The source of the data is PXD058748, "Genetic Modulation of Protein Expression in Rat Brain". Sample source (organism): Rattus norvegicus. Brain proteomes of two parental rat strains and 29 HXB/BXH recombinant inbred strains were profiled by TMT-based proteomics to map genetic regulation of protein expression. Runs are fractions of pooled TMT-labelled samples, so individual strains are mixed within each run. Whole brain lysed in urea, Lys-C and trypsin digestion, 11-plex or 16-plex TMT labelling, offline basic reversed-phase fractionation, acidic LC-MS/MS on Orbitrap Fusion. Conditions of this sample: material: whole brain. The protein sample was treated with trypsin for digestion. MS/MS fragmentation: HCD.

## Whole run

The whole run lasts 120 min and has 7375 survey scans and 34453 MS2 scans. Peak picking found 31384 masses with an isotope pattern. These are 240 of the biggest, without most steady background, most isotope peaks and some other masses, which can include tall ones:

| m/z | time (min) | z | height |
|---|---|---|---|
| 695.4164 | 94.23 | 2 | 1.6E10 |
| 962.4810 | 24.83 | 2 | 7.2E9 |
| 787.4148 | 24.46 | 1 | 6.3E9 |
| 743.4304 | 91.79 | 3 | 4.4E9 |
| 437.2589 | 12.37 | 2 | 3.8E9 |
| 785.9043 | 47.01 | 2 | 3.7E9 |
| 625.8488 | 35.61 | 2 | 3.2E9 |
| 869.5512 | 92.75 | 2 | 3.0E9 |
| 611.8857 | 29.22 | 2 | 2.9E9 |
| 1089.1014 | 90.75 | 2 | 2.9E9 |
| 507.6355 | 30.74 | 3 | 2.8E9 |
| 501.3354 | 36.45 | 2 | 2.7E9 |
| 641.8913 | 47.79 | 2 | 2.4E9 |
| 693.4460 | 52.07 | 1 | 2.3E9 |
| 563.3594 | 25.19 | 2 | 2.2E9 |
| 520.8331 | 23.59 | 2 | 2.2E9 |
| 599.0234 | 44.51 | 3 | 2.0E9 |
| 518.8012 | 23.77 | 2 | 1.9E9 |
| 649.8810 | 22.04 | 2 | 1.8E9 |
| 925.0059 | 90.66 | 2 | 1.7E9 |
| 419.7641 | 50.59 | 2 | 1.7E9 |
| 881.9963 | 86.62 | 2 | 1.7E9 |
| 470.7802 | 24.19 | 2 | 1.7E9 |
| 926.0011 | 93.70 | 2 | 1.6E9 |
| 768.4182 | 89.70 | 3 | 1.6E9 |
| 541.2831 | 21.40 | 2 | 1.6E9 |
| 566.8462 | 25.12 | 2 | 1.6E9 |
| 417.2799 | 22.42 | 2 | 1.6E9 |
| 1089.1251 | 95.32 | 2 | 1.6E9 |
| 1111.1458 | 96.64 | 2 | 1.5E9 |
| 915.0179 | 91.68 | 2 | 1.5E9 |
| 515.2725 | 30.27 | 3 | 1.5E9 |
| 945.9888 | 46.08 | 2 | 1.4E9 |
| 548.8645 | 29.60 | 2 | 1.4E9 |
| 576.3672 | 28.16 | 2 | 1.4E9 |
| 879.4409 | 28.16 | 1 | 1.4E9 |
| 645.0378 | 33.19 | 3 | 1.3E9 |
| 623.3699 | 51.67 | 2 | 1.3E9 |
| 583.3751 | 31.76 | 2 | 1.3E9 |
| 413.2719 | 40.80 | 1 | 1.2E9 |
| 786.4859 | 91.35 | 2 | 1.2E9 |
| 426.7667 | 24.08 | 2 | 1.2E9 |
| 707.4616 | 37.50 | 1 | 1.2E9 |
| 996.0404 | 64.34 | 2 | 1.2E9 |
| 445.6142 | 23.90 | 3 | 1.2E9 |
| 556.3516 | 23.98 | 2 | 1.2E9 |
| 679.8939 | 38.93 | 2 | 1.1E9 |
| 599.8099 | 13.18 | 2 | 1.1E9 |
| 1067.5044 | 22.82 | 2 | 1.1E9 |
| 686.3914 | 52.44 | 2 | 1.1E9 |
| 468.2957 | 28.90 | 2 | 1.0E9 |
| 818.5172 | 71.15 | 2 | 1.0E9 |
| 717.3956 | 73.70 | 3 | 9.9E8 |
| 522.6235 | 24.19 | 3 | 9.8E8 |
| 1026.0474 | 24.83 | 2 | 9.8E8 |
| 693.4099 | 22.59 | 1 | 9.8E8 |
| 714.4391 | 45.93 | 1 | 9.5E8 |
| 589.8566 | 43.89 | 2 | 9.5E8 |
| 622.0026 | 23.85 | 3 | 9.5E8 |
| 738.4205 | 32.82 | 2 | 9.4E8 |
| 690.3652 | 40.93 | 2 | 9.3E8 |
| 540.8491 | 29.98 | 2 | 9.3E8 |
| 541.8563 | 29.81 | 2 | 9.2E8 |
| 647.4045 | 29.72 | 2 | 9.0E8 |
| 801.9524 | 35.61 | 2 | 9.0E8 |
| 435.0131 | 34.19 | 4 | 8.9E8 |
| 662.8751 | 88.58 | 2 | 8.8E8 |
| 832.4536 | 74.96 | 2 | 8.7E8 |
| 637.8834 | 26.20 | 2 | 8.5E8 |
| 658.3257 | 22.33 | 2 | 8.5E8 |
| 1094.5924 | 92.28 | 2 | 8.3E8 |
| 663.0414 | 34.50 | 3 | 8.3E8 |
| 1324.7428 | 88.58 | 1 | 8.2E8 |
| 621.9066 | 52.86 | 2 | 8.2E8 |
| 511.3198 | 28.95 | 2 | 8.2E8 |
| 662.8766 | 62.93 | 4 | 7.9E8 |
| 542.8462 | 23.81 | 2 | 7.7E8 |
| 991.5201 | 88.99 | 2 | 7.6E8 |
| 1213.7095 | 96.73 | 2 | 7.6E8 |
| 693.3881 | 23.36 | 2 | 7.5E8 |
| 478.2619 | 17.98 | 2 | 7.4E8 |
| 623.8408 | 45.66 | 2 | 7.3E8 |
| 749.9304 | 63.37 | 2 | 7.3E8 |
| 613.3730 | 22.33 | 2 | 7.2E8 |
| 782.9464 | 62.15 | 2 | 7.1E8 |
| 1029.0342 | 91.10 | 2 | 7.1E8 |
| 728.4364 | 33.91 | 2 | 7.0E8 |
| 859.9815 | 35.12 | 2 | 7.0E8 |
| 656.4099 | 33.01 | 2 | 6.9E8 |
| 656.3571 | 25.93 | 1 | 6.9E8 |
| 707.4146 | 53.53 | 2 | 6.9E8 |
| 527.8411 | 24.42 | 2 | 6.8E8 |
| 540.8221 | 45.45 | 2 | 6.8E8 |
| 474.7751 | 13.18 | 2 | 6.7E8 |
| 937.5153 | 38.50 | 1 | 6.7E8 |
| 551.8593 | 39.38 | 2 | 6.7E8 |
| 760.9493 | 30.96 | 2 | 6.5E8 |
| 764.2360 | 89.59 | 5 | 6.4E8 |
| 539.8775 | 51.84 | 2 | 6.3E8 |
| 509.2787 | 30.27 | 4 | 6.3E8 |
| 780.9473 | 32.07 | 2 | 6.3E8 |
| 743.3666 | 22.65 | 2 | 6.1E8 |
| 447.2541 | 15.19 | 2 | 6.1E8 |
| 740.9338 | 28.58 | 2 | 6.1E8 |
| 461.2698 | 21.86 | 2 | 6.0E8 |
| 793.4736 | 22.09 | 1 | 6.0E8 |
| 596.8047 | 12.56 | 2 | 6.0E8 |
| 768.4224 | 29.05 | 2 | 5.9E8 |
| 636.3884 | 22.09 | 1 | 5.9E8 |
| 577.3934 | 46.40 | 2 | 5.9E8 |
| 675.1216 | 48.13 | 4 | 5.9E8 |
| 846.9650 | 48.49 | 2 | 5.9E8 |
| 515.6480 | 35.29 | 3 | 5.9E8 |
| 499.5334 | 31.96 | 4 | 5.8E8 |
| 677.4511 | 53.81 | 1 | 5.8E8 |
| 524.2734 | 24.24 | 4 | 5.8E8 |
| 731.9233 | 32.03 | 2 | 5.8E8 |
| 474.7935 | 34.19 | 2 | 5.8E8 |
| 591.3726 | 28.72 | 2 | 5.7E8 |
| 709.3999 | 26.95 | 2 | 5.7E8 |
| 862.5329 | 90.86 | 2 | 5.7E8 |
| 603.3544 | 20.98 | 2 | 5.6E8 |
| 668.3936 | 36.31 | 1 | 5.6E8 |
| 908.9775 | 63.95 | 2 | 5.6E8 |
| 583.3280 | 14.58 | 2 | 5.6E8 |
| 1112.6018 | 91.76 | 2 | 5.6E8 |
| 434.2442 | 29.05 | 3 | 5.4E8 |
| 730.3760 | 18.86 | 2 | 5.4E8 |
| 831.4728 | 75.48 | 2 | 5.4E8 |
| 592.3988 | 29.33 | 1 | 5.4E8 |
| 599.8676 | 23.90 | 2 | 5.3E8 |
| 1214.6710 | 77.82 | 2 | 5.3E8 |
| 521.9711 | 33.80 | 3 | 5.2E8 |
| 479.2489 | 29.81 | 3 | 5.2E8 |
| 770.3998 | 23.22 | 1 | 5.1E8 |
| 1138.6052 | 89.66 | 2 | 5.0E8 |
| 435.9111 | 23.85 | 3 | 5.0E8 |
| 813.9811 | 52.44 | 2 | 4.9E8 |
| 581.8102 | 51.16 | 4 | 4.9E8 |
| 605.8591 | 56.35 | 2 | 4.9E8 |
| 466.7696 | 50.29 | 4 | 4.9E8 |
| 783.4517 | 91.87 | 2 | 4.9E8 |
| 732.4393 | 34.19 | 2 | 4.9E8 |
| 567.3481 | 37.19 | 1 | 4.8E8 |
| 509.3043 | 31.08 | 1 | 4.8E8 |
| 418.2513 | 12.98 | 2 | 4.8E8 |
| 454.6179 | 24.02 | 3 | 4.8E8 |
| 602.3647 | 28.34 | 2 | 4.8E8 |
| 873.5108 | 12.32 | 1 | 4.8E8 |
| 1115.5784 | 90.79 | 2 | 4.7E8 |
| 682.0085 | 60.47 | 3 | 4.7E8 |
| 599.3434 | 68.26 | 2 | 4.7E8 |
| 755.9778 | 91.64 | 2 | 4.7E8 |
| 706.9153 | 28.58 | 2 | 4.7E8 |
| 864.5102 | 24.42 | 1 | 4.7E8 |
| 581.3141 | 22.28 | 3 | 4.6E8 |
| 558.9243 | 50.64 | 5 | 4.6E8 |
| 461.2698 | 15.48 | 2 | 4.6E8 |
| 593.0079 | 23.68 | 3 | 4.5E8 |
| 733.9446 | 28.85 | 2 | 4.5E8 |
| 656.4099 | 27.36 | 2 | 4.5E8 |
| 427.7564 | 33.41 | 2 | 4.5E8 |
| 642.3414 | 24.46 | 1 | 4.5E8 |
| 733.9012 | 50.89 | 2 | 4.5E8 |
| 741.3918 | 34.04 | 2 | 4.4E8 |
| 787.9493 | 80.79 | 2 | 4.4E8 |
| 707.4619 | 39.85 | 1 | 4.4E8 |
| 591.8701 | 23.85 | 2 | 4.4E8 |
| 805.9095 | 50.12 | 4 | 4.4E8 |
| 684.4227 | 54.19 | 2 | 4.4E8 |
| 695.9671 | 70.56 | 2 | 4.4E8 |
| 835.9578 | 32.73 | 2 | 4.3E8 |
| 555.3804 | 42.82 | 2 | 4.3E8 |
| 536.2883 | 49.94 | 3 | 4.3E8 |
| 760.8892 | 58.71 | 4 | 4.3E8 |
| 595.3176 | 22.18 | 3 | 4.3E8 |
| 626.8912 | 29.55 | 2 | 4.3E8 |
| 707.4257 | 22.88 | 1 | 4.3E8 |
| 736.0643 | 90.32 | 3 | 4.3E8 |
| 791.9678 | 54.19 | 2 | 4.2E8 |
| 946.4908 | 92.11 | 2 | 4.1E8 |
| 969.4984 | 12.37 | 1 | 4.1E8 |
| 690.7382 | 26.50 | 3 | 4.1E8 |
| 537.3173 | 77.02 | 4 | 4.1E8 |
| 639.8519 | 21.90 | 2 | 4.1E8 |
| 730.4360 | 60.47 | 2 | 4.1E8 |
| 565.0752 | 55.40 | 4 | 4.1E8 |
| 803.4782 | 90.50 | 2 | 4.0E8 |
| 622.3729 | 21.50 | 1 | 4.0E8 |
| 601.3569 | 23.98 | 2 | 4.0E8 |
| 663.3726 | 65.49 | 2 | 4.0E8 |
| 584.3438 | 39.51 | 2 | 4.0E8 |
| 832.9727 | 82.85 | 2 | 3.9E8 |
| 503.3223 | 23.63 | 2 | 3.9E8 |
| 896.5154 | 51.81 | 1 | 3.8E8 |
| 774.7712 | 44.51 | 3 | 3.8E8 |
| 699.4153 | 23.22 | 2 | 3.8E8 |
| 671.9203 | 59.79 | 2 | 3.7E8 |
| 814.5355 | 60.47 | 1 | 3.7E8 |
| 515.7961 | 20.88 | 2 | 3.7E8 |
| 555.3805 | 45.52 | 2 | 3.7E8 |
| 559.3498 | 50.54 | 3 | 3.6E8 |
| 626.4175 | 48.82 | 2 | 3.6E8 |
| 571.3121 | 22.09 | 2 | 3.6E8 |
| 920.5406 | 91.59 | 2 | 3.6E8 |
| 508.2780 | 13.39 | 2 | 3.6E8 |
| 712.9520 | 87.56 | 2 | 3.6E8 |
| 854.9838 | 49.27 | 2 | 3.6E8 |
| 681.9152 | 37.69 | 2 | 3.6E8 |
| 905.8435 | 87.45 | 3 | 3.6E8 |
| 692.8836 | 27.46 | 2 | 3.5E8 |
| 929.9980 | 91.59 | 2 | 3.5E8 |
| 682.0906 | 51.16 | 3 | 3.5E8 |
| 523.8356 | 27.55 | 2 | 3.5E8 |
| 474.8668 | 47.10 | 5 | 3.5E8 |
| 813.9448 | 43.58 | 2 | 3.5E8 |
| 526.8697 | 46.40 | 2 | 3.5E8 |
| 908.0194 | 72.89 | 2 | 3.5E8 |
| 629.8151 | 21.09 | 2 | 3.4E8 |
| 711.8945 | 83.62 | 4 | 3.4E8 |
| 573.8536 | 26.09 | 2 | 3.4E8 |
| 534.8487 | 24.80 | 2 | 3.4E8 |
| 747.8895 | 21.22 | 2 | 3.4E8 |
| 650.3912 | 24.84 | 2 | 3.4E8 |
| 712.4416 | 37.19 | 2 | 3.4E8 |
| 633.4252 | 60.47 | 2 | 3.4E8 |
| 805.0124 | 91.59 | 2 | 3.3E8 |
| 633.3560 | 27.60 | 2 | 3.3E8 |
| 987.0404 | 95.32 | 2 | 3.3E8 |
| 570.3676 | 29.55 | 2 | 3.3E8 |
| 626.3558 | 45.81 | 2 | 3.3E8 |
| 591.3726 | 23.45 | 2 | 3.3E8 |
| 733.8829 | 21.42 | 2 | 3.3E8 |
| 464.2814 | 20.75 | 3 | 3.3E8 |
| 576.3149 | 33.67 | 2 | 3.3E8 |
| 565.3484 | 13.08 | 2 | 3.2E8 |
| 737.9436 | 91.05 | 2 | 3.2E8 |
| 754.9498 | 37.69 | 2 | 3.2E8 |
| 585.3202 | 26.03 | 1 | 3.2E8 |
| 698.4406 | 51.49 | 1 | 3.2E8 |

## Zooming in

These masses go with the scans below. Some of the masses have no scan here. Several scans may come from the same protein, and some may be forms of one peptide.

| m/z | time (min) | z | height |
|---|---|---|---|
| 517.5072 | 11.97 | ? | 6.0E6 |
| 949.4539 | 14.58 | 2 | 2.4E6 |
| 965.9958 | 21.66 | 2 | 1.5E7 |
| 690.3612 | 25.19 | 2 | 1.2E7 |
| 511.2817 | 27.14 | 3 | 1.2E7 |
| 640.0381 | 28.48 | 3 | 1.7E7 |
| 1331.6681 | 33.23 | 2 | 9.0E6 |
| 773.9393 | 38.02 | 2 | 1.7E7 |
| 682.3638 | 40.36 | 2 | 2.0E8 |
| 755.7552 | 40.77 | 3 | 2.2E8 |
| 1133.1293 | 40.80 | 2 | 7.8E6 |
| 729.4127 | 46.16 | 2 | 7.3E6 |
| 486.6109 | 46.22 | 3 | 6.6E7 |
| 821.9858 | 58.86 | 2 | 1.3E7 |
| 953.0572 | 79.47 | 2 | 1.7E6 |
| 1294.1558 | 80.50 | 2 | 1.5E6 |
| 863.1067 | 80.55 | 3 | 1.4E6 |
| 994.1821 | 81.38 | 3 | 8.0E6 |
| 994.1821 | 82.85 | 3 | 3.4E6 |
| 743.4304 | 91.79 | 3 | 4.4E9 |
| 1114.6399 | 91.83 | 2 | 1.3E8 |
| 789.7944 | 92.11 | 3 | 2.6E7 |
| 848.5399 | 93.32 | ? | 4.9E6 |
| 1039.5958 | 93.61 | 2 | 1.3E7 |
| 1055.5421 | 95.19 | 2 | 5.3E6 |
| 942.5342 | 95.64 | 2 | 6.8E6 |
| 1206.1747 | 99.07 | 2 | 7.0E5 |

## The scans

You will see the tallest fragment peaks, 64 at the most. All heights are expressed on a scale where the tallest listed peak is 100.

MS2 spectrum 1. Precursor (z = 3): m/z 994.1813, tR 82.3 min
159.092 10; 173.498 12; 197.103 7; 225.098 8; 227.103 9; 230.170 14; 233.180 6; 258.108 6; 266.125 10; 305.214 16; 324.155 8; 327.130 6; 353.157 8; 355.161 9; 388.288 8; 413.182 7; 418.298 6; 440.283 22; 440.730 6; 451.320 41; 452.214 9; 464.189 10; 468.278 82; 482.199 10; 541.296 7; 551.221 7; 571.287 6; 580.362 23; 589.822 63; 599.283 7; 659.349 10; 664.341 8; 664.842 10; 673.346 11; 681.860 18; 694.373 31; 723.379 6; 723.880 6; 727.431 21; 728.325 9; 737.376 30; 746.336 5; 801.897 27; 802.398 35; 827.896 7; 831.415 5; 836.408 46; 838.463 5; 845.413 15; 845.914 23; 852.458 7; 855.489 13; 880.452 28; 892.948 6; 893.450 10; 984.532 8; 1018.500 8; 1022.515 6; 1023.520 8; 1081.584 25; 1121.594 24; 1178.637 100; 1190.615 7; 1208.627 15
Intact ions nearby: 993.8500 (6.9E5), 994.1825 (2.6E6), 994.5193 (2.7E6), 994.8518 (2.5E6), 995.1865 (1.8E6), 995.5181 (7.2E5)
Candidate sequences:
1. (tmtpro)-YPEWLQSHQESIPPEQFEK(tmtpro), 0.99
Ion assignments:
159.092  imm. W
197.103  internal-SH-CO
225.098  internal-SH
227.103  internal-PE
258.108  internal-QE
266.125  internal-HQ
305.214  intact tag
324.155  internal-PPE
353.157  internal-QSH
355.161  internal-PEQ
413.182  internal-PEW
440.283  a1
451.320  y1
452.214  internal-PPEQ
468.278  b1
482.199  internal-SHQE
541.296  y6(2+)
580.362  y2
589.822  y7(2+)
599.283  internal-PPEQF
664.341  b8-H2O(2+)
664.842  b8-H2O(2+) iso1
673.346  b8(2+)
694.373  b3
727.431  y3
728.325  internal-PPEQFE
737.376  b9(2+)
801.897  b10(2+)
802.398  b10(2+) iso1
836.408  b11-H2O(2+)
838.463  y4-NH3
845.413  b11(2+)
845.914  b11(2+) iso1
852.458  a4
855.489  y4
880.452  b4
892.948  b12-H2O(2+)
893.450  b12-NH3(2+)
984.532  y5
1081.584  y6
1121.594  b6
1178.637  y7
1190.615  b7-H2O
1208.627  b7

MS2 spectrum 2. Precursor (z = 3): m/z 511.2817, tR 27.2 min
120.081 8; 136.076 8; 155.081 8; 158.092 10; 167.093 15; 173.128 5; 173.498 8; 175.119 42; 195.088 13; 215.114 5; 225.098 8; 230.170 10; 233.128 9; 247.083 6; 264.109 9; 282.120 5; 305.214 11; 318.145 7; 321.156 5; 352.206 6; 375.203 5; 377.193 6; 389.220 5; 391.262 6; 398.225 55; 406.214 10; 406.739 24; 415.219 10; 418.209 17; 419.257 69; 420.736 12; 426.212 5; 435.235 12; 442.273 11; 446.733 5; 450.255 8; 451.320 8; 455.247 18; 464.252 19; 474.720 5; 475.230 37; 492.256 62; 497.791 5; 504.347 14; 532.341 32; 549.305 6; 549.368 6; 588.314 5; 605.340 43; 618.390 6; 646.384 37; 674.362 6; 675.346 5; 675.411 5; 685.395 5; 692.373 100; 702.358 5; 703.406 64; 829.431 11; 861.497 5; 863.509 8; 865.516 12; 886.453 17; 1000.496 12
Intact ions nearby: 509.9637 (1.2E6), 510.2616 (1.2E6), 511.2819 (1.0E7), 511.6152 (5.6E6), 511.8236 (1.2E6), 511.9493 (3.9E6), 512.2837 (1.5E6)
Candidate sequences:
1. (tmtpro)-NLNGHSIGPYR, 0.99
Ion assignments:
136.076  imm. Y
155.081  internal-GP
158.092  y1-NH3
167.093  internal-GH-CO
175.119  y1
195.088  internal-GH
225.098  internal-HS
264.109  internal-GHS-H2O
282.120  internal-GHS
305.214  intact tag
318.145  internal-GPY
321.156  y2-NH3
391.262  a1
406.214  y7-H2O(2+)
415.219  y7(2+)
418.209  y3-NH3
419.257  b1
420.736  b5(2+)
435.235  y3
455.247  b6-H2O(2+)
464.252  b6(2+)
475.230  y4-NH3
492.256  y4
504.347  a2
532.341  b2
549.305  b8(2+)
588.314  y5-NH3
605.340  y5
618.390  a3
646.384  b3
674.362  y6-H2O
675.346  y6-NH3
675.411  a4
685.395  b4-H2O
692.373  y6
703.406  b4
829.431  y7
886.453  y8
1000.496  y9

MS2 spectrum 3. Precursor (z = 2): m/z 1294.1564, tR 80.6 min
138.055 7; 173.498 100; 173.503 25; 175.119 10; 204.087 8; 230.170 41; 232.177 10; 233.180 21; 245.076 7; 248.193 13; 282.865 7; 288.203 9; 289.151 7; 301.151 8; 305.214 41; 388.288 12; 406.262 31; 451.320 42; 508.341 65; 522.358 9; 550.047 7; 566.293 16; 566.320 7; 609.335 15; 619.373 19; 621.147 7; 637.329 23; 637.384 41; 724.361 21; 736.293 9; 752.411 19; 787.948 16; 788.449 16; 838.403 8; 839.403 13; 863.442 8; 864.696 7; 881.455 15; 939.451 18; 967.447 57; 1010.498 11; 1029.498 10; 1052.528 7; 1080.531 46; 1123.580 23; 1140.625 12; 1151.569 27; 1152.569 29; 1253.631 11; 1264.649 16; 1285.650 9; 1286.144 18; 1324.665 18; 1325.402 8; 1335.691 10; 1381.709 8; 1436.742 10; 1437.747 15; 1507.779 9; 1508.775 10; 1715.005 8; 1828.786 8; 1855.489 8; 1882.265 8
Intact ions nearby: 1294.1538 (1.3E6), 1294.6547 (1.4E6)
Candidate sequences:
1. (tmtpro)-TC(cam)ASNELALAELEEDEGK(tmtpro), 0.99
Ion assignments:
245.076  internal-ED
305.214  intact tag
406.262  b1
451.320  y1
508.341  y2
566.293  b2
609.335  a3
619.373  y3-H2O
637.329  b3
637.384  y3
724.361  b4
752.411  y4
838.403  b5
863.442  y5-H2O
881.455  y5
939.451  a6
967.447  b6
1010.498  y6
1080.531  b7
1123.580  y7
1151.569  b8
1152.569  b8 iso1
1264.649  b9
1285.650  parent-NH3(2+)
1286.144  parent-NH3(2+) iso1
1335.691  b10
1436.742  y10
1437.747  y10 iso1
1507.779  y11
1508.775  y11 iso1

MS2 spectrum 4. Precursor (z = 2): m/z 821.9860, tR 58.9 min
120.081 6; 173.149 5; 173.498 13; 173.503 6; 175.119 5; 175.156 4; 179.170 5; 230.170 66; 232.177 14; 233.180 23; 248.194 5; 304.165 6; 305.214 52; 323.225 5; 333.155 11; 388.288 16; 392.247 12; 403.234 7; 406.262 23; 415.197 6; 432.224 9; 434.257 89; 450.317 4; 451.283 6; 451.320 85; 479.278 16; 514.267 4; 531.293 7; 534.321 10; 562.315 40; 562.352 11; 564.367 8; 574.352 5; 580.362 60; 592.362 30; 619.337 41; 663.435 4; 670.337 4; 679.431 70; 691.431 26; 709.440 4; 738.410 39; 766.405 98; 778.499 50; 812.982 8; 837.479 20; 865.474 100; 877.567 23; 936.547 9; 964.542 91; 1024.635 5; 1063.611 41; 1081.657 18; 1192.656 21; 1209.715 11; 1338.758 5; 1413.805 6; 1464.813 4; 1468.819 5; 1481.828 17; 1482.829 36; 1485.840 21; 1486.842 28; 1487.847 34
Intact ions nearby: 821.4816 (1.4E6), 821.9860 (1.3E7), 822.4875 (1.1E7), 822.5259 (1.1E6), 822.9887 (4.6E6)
Candidate sequences:
1. (tmtpro)-EQGFVVVEK(tmtpro), 0.99
Ion assignments:
120.081  imm. F
304.165  internal-GFV
305.214  intact tag
333.155  internal-QGF
403.234  internal-GFVV
406.262  a1
432.224  internal-QGFV
434.257  b1
451.320  y1
534.321  a2
562.315  b2
562.352  y2-H2O
580.362  y2
619.337  b3
679.431  y3
738.410  a4
766.405  b4
778.499  y4
812.982  parent-H2O(2+)
837.479  a5
865.474  b5
877.567  y5
936.547  a6
964.542  b6
1024.635  y6
1063.611  b7
1081.657  y7
1192.656  b8
1209.715  y8

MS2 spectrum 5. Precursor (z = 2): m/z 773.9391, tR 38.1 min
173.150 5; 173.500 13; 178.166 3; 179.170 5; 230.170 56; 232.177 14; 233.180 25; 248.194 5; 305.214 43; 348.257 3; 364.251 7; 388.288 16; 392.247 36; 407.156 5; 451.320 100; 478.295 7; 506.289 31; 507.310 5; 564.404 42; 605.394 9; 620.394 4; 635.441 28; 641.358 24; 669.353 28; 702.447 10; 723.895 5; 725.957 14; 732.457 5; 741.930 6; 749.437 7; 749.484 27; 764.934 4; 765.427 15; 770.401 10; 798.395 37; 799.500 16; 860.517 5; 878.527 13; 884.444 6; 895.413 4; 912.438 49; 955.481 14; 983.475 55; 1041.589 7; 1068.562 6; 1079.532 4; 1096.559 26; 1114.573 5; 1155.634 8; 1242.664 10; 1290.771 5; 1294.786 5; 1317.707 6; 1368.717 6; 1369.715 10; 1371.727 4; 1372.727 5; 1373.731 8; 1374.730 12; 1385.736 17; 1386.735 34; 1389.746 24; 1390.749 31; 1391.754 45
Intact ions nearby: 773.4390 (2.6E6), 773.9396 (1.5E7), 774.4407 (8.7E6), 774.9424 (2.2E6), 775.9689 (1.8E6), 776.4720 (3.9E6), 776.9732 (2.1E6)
Candidate sequences:
1. (tmtpro)-SNYENALK(tmtpro), 0.99
Ion assignments:
305.214  intact tag
364.251  a1
392.247  b1
407.156  internal-NYE
451.320  y1
478.295  a2
506.289  b2
564.404  y2
635.441  y3
641.358  a3
669.353  b3
732.457  y4-NH3
749.484  y4
764.934  parent-H2O(2+)
765.427  parent-NH3(2+)
770.401  a4
798.395  b4
860.517  y5-H2O
878.527  y5
884.444  a5
895.413  b5-NH3
912.438  b5
955.481  a6
983.475  b6
1041.589  y6
1068.562  a7
1079.532  b7-NH3
1096.559  b7
1155.634  y7

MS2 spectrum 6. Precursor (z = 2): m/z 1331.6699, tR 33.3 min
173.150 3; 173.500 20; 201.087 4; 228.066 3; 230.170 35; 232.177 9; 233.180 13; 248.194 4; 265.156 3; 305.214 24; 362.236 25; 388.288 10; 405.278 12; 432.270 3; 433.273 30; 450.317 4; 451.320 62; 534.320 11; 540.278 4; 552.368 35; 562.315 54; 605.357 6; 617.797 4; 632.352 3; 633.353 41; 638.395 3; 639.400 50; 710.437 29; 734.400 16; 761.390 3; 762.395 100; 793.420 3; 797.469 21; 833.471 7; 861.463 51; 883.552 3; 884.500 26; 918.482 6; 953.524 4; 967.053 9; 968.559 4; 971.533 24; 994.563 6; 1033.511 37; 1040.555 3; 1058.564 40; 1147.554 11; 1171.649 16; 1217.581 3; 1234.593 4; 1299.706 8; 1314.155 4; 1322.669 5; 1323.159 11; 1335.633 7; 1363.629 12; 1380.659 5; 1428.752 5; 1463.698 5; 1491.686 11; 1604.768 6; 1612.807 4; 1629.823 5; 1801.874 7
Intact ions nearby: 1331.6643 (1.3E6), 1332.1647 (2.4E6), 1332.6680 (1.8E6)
Candidate sequences:
1. (tmtpro)-GAEAEVGDNSEQLSSSSASTK(tmtpro), 0.99
Ion assignments:
201.087  internal-AE
305.214  intact tag
362.236  b1
405.278  a2
433.273  b2
451.320  y1
534.320  a3
552.368  y2
562.315  b3
605.357  a4
633.353  b4
639.400  y3
710.437  y4
734.400  a5
762.395  b5
797.469  y5
833.471  a6
861.463  b6
884.500  y6
918.482  b7
953.524  y7-H2O
971.533  y7
1033.511  b8
1040.555  y8-H2O
1058.564  y8
1147.554  b9
1171.649  y9
1234.593  b10
1299.706  y10
1322.669  parent-H2O(2+)
1323.159  parent-NH3(2+)
1335.633  a11
1363.629  b11
1428.752  y11
1463.698  a12
1491.686  b12
1604.768  b13
1612.807  y13-NH3
1629.823  y13
1801.874  y15

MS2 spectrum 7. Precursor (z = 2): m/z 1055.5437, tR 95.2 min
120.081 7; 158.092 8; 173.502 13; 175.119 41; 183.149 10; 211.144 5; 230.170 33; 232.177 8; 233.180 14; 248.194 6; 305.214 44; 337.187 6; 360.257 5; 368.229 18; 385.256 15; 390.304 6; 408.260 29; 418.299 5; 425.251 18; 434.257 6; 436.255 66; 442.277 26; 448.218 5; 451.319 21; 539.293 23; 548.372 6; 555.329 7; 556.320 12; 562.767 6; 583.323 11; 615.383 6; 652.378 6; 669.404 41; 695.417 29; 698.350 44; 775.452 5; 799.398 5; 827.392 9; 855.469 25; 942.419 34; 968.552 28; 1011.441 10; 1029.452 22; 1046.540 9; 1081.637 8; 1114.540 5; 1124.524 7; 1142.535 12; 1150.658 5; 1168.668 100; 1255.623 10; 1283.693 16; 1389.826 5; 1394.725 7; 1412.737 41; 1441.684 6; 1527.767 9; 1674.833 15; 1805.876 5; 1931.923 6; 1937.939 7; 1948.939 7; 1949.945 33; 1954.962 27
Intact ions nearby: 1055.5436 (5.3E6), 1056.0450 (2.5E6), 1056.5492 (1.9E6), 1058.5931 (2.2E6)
Candidate sequences:
1. (tmtpro)-MFDEDSILGELNGPLR, 0.99
Ion assignments:
120.081  imm. F
158.092  y1-NH3
175.119  y1
183.149  internal-PL-CO
211.144  internal-PL
305.214  intact tag
368.229  y3-NH3
385.256  y3
408.260  a1
425.251  y4-NH3
436.255  b1
442.277  y4
539.293  y5-NH3
555.329  a2
556.320  y5
583.323  b2
652.378  y6-NH3
669.404  y6
698.350  b3
799.398  a4
827.392  b4
855.469  y8
942.419  b5
968.552  y9
1011.441  b6-H2O
1029.452  b6
1046.540  parent-H2O(2+)
1081.637  y10
1114.540  a7
1124.524  b7-H2O
1142.535  b7
1150.658  y11-H2O
1168.668  y11
1255.623  b8
1283.693  y12
1394.725  y13-H2O
1412.737  y13
1441.684  b10
1527.767  y14
1674.833  y15

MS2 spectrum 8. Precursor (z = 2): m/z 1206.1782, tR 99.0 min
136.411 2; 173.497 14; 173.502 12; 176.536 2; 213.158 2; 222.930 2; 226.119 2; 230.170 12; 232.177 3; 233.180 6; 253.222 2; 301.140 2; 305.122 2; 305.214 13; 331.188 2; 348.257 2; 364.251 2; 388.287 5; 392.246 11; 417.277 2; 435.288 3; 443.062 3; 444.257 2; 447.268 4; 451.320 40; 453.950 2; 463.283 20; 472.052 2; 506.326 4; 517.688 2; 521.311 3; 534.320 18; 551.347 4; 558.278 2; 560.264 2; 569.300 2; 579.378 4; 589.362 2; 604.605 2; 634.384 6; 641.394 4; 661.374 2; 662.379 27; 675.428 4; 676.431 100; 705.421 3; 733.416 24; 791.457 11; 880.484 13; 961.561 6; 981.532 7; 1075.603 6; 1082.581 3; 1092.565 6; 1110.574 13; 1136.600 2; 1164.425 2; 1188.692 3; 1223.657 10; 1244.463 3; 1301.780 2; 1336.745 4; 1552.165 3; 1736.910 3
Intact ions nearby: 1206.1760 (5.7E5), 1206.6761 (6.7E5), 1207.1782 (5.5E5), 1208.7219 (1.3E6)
Candidate sequences:
1. (tmtpro)-SAAQAFTELLNGLDPQK(tmtpro), 0.99
Ion assignments:
226.119  internal-PQ
305.214  intact tag
364.251  a1
392.246  b1
435.288  a2
451.320  y1
463.283  b2
506.326  a3
534.320  b3
579.378  y2
634.384  a4
662.379  b4
676.431  y3
705.421  a5
733.416  b5
791.457  y4
880.484  b6
961.561  y6
981.532  b7
1075.603  y7
1082.581  a8
1092.565  b8-H2O
1110.574  b8
1188.692  y8
1223.657  b9
1301.780  y9
1336.745  b10

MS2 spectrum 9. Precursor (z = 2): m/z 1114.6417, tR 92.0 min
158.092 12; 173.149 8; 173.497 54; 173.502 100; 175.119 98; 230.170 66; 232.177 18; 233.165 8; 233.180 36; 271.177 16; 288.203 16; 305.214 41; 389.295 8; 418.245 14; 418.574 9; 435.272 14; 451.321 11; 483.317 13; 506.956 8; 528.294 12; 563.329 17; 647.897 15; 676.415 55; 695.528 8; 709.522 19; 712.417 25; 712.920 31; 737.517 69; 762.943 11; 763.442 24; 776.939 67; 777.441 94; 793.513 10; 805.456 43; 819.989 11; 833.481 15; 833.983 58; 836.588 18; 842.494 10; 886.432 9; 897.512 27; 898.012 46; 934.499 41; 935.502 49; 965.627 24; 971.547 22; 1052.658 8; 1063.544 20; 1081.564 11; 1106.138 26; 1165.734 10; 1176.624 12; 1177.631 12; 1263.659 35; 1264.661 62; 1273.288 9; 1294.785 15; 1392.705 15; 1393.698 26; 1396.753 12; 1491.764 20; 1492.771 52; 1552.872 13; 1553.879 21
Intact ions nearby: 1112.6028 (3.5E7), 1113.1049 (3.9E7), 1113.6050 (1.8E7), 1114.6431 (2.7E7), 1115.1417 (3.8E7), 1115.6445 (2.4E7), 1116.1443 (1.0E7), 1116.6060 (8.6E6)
Candidate sequences:
1. (tmtpro)-K(tmtpro)VESLEEEIQFLR, 0.99
Ion assignments:
158.092  y1-NH3
175.119  y1
271.177  y2-NH3
288.203  y2
305.214  intact tag
418.245  y3-NH3
435.272  y3
563.329  y4
647.897  b6(2+)
676.415  y5
709.522  a1
712.417  b7(2+)
712.920  b7(2+) iso1
737.517  b1
776.939  b8(2+)
777.441  b8(2+) iso1
805.456  y6
833.481  b9(2+)
836.588  b2
897.512  b10(2+)
898.012  b10(2+) iso1
934.499  y7
965.627  b3
1052.658  b4
1063.544  y8
1106.138  parent-NH3(2+)
1165.734  b5
1176.624  y9
1177.631  y9 iso1
1263.659  y10
1294.785  b6
1392.705  y11
1491.764  y12
1552.872  b8
1553.879  b8 iso1

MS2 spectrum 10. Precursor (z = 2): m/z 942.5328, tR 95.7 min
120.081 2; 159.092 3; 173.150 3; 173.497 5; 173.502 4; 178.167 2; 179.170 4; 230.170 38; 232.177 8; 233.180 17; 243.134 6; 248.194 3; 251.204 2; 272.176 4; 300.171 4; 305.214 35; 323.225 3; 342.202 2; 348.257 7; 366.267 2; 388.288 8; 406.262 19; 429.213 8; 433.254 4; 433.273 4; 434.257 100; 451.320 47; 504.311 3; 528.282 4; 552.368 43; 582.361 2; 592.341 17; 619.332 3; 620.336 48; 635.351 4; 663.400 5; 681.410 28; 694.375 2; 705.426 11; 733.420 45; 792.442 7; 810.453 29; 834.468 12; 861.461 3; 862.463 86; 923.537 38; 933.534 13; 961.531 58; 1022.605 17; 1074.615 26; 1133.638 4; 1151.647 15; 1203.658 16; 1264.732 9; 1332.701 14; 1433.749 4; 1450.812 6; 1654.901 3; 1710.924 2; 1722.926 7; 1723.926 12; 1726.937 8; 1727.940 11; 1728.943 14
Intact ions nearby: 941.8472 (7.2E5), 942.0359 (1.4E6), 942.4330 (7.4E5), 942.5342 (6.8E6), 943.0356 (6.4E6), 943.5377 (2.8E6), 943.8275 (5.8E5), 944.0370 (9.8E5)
Candidate sequences:
1. (tmtpro)-EWLEVLEETK(tmtpro), 0.99
Ion assignments:
159.092  imm. W
243.134  internal-LE
272.176  internal-WL-CO
300.171  internal-WL
305.214  intact tag
342.202  internal-LEV
406.262  a1
429.213  internal-WLE
434.257  b1
451.320  y1
528.282  internal-WLEV
552.368  y2
592.341  a2
620.336  b2
663.400  y3-H2O
681.410  y3
705.426  a3
733.420  b3
792.442  y4-H2O
810.453  y4
834.468  a4
862.463  b4
923.537  y5
933.534  parent-H2O(2+)
961.531  b5
1022.605  y6
1074.615  b6
1133.638  y7-H2O
1151.647  y7
1203.658  b7
1264.732  y8
1332.701  b8
1433.749  b9
1450.812  y9

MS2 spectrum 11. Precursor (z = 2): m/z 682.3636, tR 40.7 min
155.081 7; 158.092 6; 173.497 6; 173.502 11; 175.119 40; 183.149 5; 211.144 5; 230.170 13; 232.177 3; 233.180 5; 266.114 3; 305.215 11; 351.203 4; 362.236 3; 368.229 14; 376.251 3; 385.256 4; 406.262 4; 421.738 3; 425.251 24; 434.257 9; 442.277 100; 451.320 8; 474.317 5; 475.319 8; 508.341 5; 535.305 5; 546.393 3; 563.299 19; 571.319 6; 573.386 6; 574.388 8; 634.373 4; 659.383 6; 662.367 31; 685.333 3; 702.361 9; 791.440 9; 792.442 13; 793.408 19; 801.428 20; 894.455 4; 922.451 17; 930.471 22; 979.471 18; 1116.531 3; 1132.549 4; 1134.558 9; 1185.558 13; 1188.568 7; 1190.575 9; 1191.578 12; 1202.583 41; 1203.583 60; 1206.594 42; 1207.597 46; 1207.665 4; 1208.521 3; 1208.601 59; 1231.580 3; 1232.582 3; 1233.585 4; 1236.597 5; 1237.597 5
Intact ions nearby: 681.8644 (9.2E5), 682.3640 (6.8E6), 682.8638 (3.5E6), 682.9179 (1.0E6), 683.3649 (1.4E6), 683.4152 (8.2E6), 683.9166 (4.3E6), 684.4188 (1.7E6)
Candidate sequences:
1. (tmtpro)-EEVMEGPLR, 0.99
Ion assignments:
155.081  internal-GP
158.092  y1-NH3
175.119  y1
183.149  internal-PL-CO
211.144  internal-PL
305.215  intact tag
368.229  y3-NH3
385.256  y3
406.262  a1
425.251  y4-NH3
434.257  b1
442.277  y4
535.305  a2
563.299  b2
571.319  y5
634.373  a3
662.367  b3
685.333  y6-NH3
702.361  y6
793.408  b4
801.428  y7
894.455  a5
922.451  b5
930.471  y8
979.471  b6

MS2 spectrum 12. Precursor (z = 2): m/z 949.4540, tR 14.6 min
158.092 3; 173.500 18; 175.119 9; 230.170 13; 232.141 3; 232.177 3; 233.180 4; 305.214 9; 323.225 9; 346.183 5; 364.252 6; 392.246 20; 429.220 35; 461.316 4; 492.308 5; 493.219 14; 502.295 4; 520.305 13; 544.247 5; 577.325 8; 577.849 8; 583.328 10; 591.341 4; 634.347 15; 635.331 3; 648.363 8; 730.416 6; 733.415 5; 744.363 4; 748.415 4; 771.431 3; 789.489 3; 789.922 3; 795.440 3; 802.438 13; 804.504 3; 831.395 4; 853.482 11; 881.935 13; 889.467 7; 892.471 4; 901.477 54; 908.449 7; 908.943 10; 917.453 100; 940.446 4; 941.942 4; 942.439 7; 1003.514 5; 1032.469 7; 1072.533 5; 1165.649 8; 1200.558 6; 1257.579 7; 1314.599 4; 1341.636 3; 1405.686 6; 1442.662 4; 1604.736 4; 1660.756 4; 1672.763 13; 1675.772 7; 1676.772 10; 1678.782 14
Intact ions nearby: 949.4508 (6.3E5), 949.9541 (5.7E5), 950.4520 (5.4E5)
Candidate sequences:
1. (tmtpro)-SQGGPASNSSLDM(ox)NGR, 0.99
Ion assignments:
158.092  y1-NH3
175.119  y1
232.141  y2
305.214  intact tag
346.183  y3
364.252  a1
392.246  b1
429.220  y4-CH4SO
492.308  a2
493.219  y4
502.295  b2-H2O
520.305  b2
544.247  y5-CH4SO
577.325  b3
634.347  b4
744.363  y7-CH4SO
802.438  b6
831.395  y8-CH4SO
889.467  b7
917.453  parent-CH4SO(2+)
940.446  parent-H2O(2+)
1003.514  b8
1032.469  y10-CH4SO
1072.533  b9-H2O
1200.558  y12-CH4SO
1257.579  y13-CH4SO
1314.599  y14-CH4SO
1405.686  b12
1442.662  y15-CH4SO

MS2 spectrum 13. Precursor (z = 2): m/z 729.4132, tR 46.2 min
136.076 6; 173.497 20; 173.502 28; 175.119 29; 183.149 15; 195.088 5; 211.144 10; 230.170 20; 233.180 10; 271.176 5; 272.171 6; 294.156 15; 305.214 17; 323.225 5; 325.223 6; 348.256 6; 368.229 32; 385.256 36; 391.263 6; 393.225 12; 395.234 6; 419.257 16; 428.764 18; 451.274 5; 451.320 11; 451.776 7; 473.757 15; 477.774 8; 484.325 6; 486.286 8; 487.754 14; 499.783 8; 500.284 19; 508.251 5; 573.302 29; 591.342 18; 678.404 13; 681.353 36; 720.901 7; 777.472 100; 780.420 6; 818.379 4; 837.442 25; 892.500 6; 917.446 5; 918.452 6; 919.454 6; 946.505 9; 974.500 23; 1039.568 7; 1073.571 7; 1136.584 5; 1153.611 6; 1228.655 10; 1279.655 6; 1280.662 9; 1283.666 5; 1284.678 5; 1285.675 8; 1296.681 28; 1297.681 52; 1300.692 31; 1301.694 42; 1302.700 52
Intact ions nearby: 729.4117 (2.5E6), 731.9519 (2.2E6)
Candidate sequences:
1. (tmtpro)-NFDVGHVPIR, 0.99
Ion assignments:
175.119  y1
271.176  y2-NH3
294.156  internal-VGH
305.214  intact tag
368.229  y3-NH3
385.256  y3
391.263  a1
393.225  internal-VGHV
419.257  b1
484.325  y4
487.754  b6(2+)
678.404  y6
681.353  b3
720.901  parent-NH3(2+)
777.472  y7
780.420  b4
837.442  b5
892.500  y8
946.505  a6
974.500  b6
1039.568  y9
1073.571  b7

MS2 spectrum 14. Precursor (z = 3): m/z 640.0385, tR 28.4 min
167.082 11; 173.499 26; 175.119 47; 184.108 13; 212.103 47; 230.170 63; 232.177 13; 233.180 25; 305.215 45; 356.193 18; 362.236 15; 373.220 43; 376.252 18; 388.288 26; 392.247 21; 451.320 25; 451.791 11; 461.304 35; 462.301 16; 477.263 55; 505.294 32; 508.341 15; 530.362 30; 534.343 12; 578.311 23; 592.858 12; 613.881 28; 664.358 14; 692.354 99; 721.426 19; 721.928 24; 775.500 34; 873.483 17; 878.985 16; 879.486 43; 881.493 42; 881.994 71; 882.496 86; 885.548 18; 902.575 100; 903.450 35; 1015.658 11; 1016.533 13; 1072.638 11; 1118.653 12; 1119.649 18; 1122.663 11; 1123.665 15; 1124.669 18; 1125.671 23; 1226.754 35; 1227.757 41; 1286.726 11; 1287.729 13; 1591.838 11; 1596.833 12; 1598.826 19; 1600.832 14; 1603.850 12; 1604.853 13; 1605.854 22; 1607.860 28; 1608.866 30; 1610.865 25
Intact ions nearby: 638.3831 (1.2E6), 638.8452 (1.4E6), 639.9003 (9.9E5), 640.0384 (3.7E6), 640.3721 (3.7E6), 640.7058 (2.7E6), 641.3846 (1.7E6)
Candidate sequences:
1. (tmtpro)-GDTNPNIPK(tmtpro)PTR, 0.99
Ion assignments:
175.119  y1
305.215  intact tag
356.193  y3-NH3
362.236  b1
373.220  y3
451.791  y5(2+)
477.263  b2
578.311  b3
613.881  y8(2+)
664.358  a4
692.354  b4
721.426  y10(2+)
721.928  y10(2+) iso1
885.548  y5-NH3
902.575  y5
903.450  b6
1015.658  y6
1016.533  b7
1226.754  y8
1227.757  y8 iso1

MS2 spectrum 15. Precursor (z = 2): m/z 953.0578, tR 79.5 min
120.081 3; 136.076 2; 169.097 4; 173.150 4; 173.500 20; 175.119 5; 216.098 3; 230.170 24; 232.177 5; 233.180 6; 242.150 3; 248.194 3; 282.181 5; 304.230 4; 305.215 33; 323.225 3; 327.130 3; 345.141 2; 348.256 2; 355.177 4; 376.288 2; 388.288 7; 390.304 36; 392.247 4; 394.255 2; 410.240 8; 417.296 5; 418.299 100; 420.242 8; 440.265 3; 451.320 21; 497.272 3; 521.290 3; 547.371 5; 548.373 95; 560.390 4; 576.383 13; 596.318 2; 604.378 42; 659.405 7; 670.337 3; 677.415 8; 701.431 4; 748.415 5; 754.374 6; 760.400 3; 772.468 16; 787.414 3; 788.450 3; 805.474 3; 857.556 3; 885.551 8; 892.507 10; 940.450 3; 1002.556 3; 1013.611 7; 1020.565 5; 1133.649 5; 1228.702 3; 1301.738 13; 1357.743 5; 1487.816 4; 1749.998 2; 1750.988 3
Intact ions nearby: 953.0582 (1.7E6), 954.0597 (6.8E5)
Candidate sequences:
1. (tmtpro)-IWPALQSQEPK(tmtpro), 0.99
Ion assignments:
169.097  internal-PA
216.098  internal-QS
242.150  internal-LQ
282.181  internal-PAL
305.215  intact tag
327.130  internal-SQE-H2O
345.141  internal-SQE
355.177  internal-WPA
390.304  a1
410.240  internal-PALQ
418.299  b1
451.320  y1
497.272  internal-PALQS
548.373  y2
576.383  a2
604.378  b2
659.405  y3-H2O
677.415  y3
701.431  b3
772.468  b4
788.450  y4-NH3
805.474  y4
857.556  a5
885.551  b5
892.507  y5
1002.556  y6-H2O
1013.611  b6
1020.565  y6
1133.649  y7
1228.702  b8
1301.738  y9
1357.743  b9
1487.816  y10

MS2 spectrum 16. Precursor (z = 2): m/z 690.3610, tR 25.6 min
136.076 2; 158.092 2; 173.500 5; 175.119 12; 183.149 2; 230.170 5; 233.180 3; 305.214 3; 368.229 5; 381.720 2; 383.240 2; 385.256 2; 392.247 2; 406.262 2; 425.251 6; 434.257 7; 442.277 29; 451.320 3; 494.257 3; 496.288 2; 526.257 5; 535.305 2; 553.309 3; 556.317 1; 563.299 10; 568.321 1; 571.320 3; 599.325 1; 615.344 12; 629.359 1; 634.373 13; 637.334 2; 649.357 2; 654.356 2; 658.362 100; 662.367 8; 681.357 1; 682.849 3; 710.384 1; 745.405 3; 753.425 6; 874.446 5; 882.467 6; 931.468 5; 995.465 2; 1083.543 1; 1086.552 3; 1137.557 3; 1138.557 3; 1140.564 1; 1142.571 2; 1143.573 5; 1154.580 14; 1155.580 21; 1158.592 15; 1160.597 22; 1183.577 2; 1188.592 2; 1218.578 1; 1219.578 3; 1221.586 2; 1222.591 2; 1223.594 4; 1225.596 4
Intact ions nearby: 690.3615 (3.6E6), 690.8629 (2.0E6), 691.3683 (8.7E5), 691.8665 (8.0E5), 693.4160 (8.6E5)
Relative to scan 11, this peptide measures about 15.99 Da heavier. The peaks in common include scan 11's b1, b2, b3, y1, y3, y4 and y5. Shifted by that mass: scan 11's b6 to 995.465.
Candidate sequences:
1. (tmtpro)-EEVM(ox)EGPLR, 0.99
Ion assignments:
158.092  y1-NH3
175.119  y1
305.214  intact tag
368.229  y3-NH3
385.256  y3
406.262  a1
425.251  y4-NH3
434.257  b1
442.277  y4
535.305  a2
553.309  y5-H2O
563.299  b2
571.320  y5
634.373  a3
654.356  y6-CH4SO
658.362  parent-CH4SO(2+)
662.367  b3
681.357  parent-H2O(2+)
745.405  b4-CH4SO
753.425  y7-CH4SO
874.446  b5-CH4SO
882.467  y8-CH4SO
931.468  b6-CH4SO
995.465  b6

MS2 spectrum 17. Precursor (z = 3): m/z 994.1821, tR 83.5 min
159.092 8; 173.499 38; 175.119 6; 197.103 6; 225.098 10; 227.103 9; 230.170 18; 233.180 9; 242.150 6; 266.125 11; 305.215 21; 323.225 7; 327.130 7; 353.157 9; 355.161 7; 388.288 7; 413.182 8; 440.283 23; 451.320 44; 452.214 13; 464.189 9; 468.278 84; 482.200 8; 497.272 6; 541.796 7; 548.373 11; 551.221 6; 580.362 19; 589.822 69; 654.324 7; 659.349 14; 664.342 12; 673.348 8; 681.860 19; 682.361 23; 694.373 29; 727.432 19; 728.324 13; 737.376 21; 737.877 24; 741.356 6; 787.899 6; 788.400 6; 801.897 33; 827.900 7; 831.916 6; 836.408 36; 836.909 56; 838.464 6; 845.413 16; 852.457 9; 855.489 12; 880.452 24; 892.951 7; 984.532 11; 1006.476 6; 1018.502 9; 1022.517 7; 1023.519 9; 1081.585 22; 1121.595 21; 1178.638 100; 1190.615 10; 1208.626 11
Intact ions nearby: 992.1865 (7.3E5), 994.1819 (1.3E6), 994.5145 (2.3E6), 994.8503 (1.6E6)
The same precursor as scan 1. The peaks in common include that scan's y1, y2, y3, y4, y5, y6, y7 and y7(2+).
Candidate sequences:
1. (tmtpro)-YPEWLQSHQESIPPEQFEK(tmtpro), 0.99
Ion assignments:
159.092  imm. W
197.103  internal-SH-CO
225.098  internal-SH
227.103  internal-PE
242.150  internal-LQ
266.125  internal-HQ
305.215  intact tag
353.157  internal-QSH
355.161  internal-PEQ
413.182  internal-PEW
440.283  a1
451.320  y1
452.214  internal-PPEQ
468.278  b1
482.200  internal-SHQE
580.362  y2
589.822  y7(2+)
654.324  internal-PEWLQ
664.342  b8-H2O(2+)
673.348  b8(2+)
694.373  b3
727.432  y3
728.324  internal-PPEQFE
737.376  b9(2+)
737.877  b9(2+) iso1
741.356  internal-PEWLQS
801.897  b10(2+)
836.408  b11-H2O(2+)
836.909  b11-H2O(2+) iso1
838.464  y4-NH3
845.413  b11(2+)
852.457  a4
855.489  y4
880.452  b4
892.951  b12-H2O(2+)
984.532  y5
1081.585  y6
1121.595  b6
1178.638  y7
1190.615  b7-H2O
1208.626  b7

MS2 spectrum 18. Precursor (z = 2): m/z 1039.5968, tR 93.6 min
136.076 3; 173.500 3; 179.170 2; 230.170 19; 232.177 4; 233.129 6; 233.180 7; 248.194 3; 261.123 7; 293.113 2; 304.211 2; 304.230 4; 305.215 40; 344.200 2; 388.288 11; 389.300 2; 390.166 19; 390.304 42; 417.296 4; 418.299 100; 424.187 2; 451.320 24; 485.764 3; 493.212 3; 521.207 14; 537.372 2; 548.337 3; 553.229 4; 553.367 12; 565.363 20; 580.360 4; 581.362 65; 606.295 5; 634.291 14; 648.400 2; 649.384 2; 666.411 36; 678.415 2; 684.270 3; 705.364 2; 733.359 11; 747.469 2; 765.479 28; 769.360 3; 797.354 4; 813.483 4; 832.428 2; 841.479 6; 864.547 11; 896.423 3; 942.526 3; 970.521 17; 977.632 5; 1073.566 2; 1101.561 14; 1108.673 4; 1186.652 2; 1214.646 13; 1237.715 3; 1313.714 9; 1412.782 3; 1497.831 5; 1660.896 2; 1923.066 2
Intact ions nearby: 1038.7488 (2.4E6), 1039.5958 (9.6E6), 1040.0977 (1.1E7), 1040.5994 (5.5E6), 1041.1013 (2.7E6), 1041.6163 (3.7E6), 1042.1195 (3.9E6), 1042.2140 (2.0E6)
Candidate sequences:
1. (tmtpro)-IYPYEMLVVTNK(tmtpro), 0.99
Ion assignments:
136.076  imm. Y
233.129  internal-YP-CO
261.123  internal-YP
293.113  internal-YE
305.215  intact tag
344.200  internal-MLV
390.166  internal-PYE
390.304  a1
418.299  b1
424.187  internal-YPY
451.320  y1
521.207  internal-PYEM
548.337  y2-NH3
553.229  internal-YPYE
553.367  a2
565.363  y2
581.362  b2
634.291  internal-PYEML
648.400  y3-H2O
649.384  y3-NH3
666.411  y3
678.415  b3
733.359  internal-PYEMLV
747.469  y4-H2O
765.479  y4
813.483  a4
841.479  b4
864.547  y5
942.526  a5
970.521  b5
977.632  y6
1073.566  a6
1101.561  b6
1108.673  y7
1186.652  a7
1214.646  b7
1237.715  y8
1313.714  b8
1412.782  b9
1497.831  y10
1660.896  y11

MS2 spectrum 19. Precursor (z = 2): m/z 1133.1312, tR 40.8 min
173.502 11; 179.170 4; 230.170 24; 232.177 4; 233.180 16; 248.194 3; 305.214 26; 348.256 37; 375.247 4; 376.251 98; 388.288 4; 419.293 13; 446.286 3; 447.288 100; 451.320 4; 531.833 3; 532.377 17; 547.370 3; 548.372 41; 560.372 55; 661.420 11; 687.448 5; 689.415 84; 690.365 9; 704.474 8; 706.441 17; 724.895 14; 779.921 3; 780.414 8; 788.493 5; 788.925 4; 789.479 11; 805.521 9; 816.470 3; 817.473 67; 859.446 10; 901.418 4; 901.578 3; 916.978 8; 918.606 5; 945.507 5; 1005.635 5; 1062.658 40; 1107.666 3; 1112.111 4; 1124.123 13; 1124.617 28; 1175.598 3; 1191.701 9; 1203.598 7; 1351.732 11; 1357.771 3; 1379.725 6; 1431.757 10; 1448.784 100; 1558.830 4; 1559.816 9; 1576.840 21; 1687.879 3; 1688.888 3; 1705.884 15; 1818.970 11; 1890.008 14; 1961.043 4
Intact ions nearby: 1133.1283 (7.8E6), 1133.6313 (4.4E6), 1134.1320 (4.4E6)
Candidate sequences:
1. (tmtpro)-AALEQPC(cam)EGSLTRPK(tmtpro), 0.99
Ion assignments:
305.214  intact tag
348.256  a1
376.251  b1
419.293  a2
447.288  b2
451.320  y1
531.833  y7(2+)
532.377  a3
548.372  y2
560.372  b3
661.420  a4
687.448  y3-NH3
689.415  b4
704.474  y3
724.895  y10(2+)
779.921  y11-H2O(2+)
780.414  y11-NH3(2+)
788.493  y4-NH3
788.925  y11(2+)
789.479  a5
805.521  y4
817.473  b5
859.446  b13(2+)
901.578  y5-NH3
918.606  y5
945.507  y14(2+)
1005.635  y6
1062.658  y7
1124.123  parent-H2O(2+)
1124.617  parent-NH3(2+)
1175.598  a8
1191.701  y8
1203.598  b8
1351.732  y9
1431.757  y10-NH3
1448.784  y10
1558.830  y11-H2O
1559.816  y11-NH3
1576.840  y11
1687.879  y12-H2O
1688.888  y12-H2O iso1
1705.884  y12
1818.970  y13
1890.008  y14

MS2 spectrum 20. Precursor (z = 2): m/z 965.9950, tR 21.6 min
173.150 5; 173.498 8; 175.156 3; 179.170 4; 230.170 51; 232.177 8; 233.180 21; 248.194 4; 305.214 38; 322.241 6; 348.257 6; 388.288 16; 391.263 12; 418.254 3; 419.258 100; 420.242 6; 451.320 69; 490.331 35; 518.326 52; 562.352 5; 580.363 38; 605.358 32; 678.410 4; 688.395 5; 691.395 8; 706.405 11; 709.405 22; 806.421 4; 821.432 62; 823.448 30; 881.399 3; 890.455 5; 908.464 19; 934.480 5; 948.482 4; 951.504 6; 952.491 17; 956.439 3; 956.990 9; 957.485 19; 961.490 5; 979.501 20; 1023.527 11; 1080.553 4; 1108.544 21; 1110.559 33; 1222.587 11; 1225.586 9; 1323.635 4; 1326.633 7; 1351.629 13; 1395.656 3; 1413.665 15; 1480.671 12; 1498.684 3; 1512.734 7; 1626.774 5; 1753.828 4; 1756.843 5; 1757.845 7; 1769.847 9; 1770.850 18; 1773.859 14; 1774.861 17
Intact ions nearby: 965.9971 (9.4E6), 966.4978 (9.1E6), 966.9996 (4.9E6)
Candidate sequences:
1. (tmtpro)-NVSTDSAENEEK(tmtpro), 0.99
Ion assignments:
305.214  intact tag
391.263  a1
419.258  b1
451.320  y1
490.331  a2
518.326  b2
562.352  y2-H2O
580.363  y2
605.358  b3
678.410  a4
688.395  b4-H2O
691.395  y3-H2O
706.405  b4
709.405  y3
806.421  y4-NH3
821.432  b5
823.448  y4
890.455  b6-H2O
908.464  b6
934.480  y5-H2O
951.504  a7
952.491  y5
956.990  parent-H2O(2+)
957.485  parent-NH3(2+)
961.490  b7-H2O
979.501  b7
1023.527  y6
1080.553  a8
1108.544  b8
1110.559  y7
1222.587  b9
1225.586  y8
1323.635  a10
1326.633  y9
1351.629  b10
1395.656  y10-H2O
1413.665  y10
1480.671  b11
1512.734  y11

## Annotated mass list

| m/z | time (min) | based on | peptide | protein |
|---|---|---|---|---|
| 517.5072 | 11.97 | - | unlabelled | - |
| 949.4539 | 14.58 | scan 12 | (tmtpro)-SQGGPASNSSLDM(ox)NGR | Camkk2 |
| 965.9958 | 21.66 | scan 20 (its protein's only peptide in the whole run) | (tmtpro)-NVSTDSAENEEK(tmtpro) | Spag9 (rests on one peptide) |
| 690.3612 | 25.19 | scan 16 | (tmtpro)-EEVM(ox)EGPLR | Icam5 |
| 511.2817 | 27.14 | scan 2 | (tmtpro)-NLNGHSIGPYR | Metap2 |
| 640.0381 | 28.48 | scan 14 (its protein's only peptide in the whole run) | (tmtpro)-GDTNPNIPK(tmtpro)PTR | Cpt1a (rests on one peptide) |
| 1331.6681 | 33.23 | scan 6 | (tmtpro)-GAEAEVGDNSEQLSSSSASTK(tmtpro) | Iqsec3 |
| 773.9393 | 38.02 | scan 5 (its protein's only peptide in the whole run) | (tmtpro)-SNYENALK(tmtpro) | Tspan6 (rests on one peptide) |
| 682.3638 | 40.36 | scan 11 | (tmtpro)-EEVMEGPLR | Icam5 |
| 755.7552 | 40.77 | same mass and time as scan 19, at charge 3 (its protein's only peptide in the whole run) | (tmtpro)-AALEQPC(cam)EGSLTRPK(tmtpro) | Cplx2 (rests on one peptide) |
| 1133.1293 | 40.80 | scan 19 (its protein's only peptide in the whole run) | (tmtpro)-AALEQPC(cam)EGSLTRPK(tmtpro) | Cplx2 (rests on one peptide) |
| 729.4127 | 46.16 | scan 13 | (tmtpro)-NFDVGHVPIR | Metap2 |
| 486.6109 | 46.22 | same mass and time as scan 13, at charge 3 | (tmtpro)-NFDVGHVPIR | Metap2 |
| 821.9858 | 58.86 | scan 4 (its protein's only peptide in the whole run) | (tmtpro)-EQGFVVVEK(tmtpro) | Ncoa7 (rests on one peptide) |
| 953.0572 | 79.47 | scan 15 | (tmtpro)-IWPALQSQEPK(tmtpro) | Wnk2 |
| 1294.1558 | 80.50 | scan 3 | (tmtpro)-TC(cam)ASNELALAELEEDEGK(tmtpro) | Rab15 |
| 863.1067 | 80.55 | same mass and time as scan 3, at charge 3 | (tmtpro)-TC(cam)ASNELALAELEEDEGK(tmtpro) | Rab15 |
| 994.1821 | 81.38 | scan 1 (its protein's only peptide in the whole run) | (tmtpro)-YPEWLQSHQESIPPEQFEK(tmtpro) | Pex19 (rests on one peptide) |
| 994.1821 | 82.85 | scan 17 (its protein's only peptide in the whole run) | (tmtpro)-YPEWLQSHQESIPPEQFEK(tmtpro) | Pex19 (rests on one peptide) |
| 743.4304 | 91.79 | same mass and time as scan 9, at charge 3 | (tmtpro)-K(tmtpro)VESLEEEIQFLR | Gfap |
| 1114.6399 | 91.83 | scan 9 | (tmtpro)-K(tmtpro)VESLEEEIQFLR | Gfap |
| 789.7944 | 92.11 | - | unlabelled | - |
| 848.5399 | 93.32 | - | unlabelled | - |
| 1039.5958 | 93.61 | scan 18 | (tmtpro)-IYPYEMLVVTNK(tmtpro) | Dmtn |
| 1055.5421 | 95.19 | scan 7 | (tmtpro)-MFDEDSILGELNGPLR | Hcn2 |
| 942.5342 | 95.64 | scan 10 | (tmtpro)-EWLEVLEETK(tmtpro) | Exoc8 |
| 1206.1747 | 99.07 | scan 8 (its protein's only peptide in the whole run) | (tmtpro)-SAAQAFTELLNGLDPQK(tmtpro) | Ttc3 (rests on one peptide) |

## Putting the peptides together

- Scans 2 and 13: 2 peptides of Methionine aminopeptidase 2 (Metap2, P38062). These scans cover residues 327-337 and 386-395 of its 478 residues.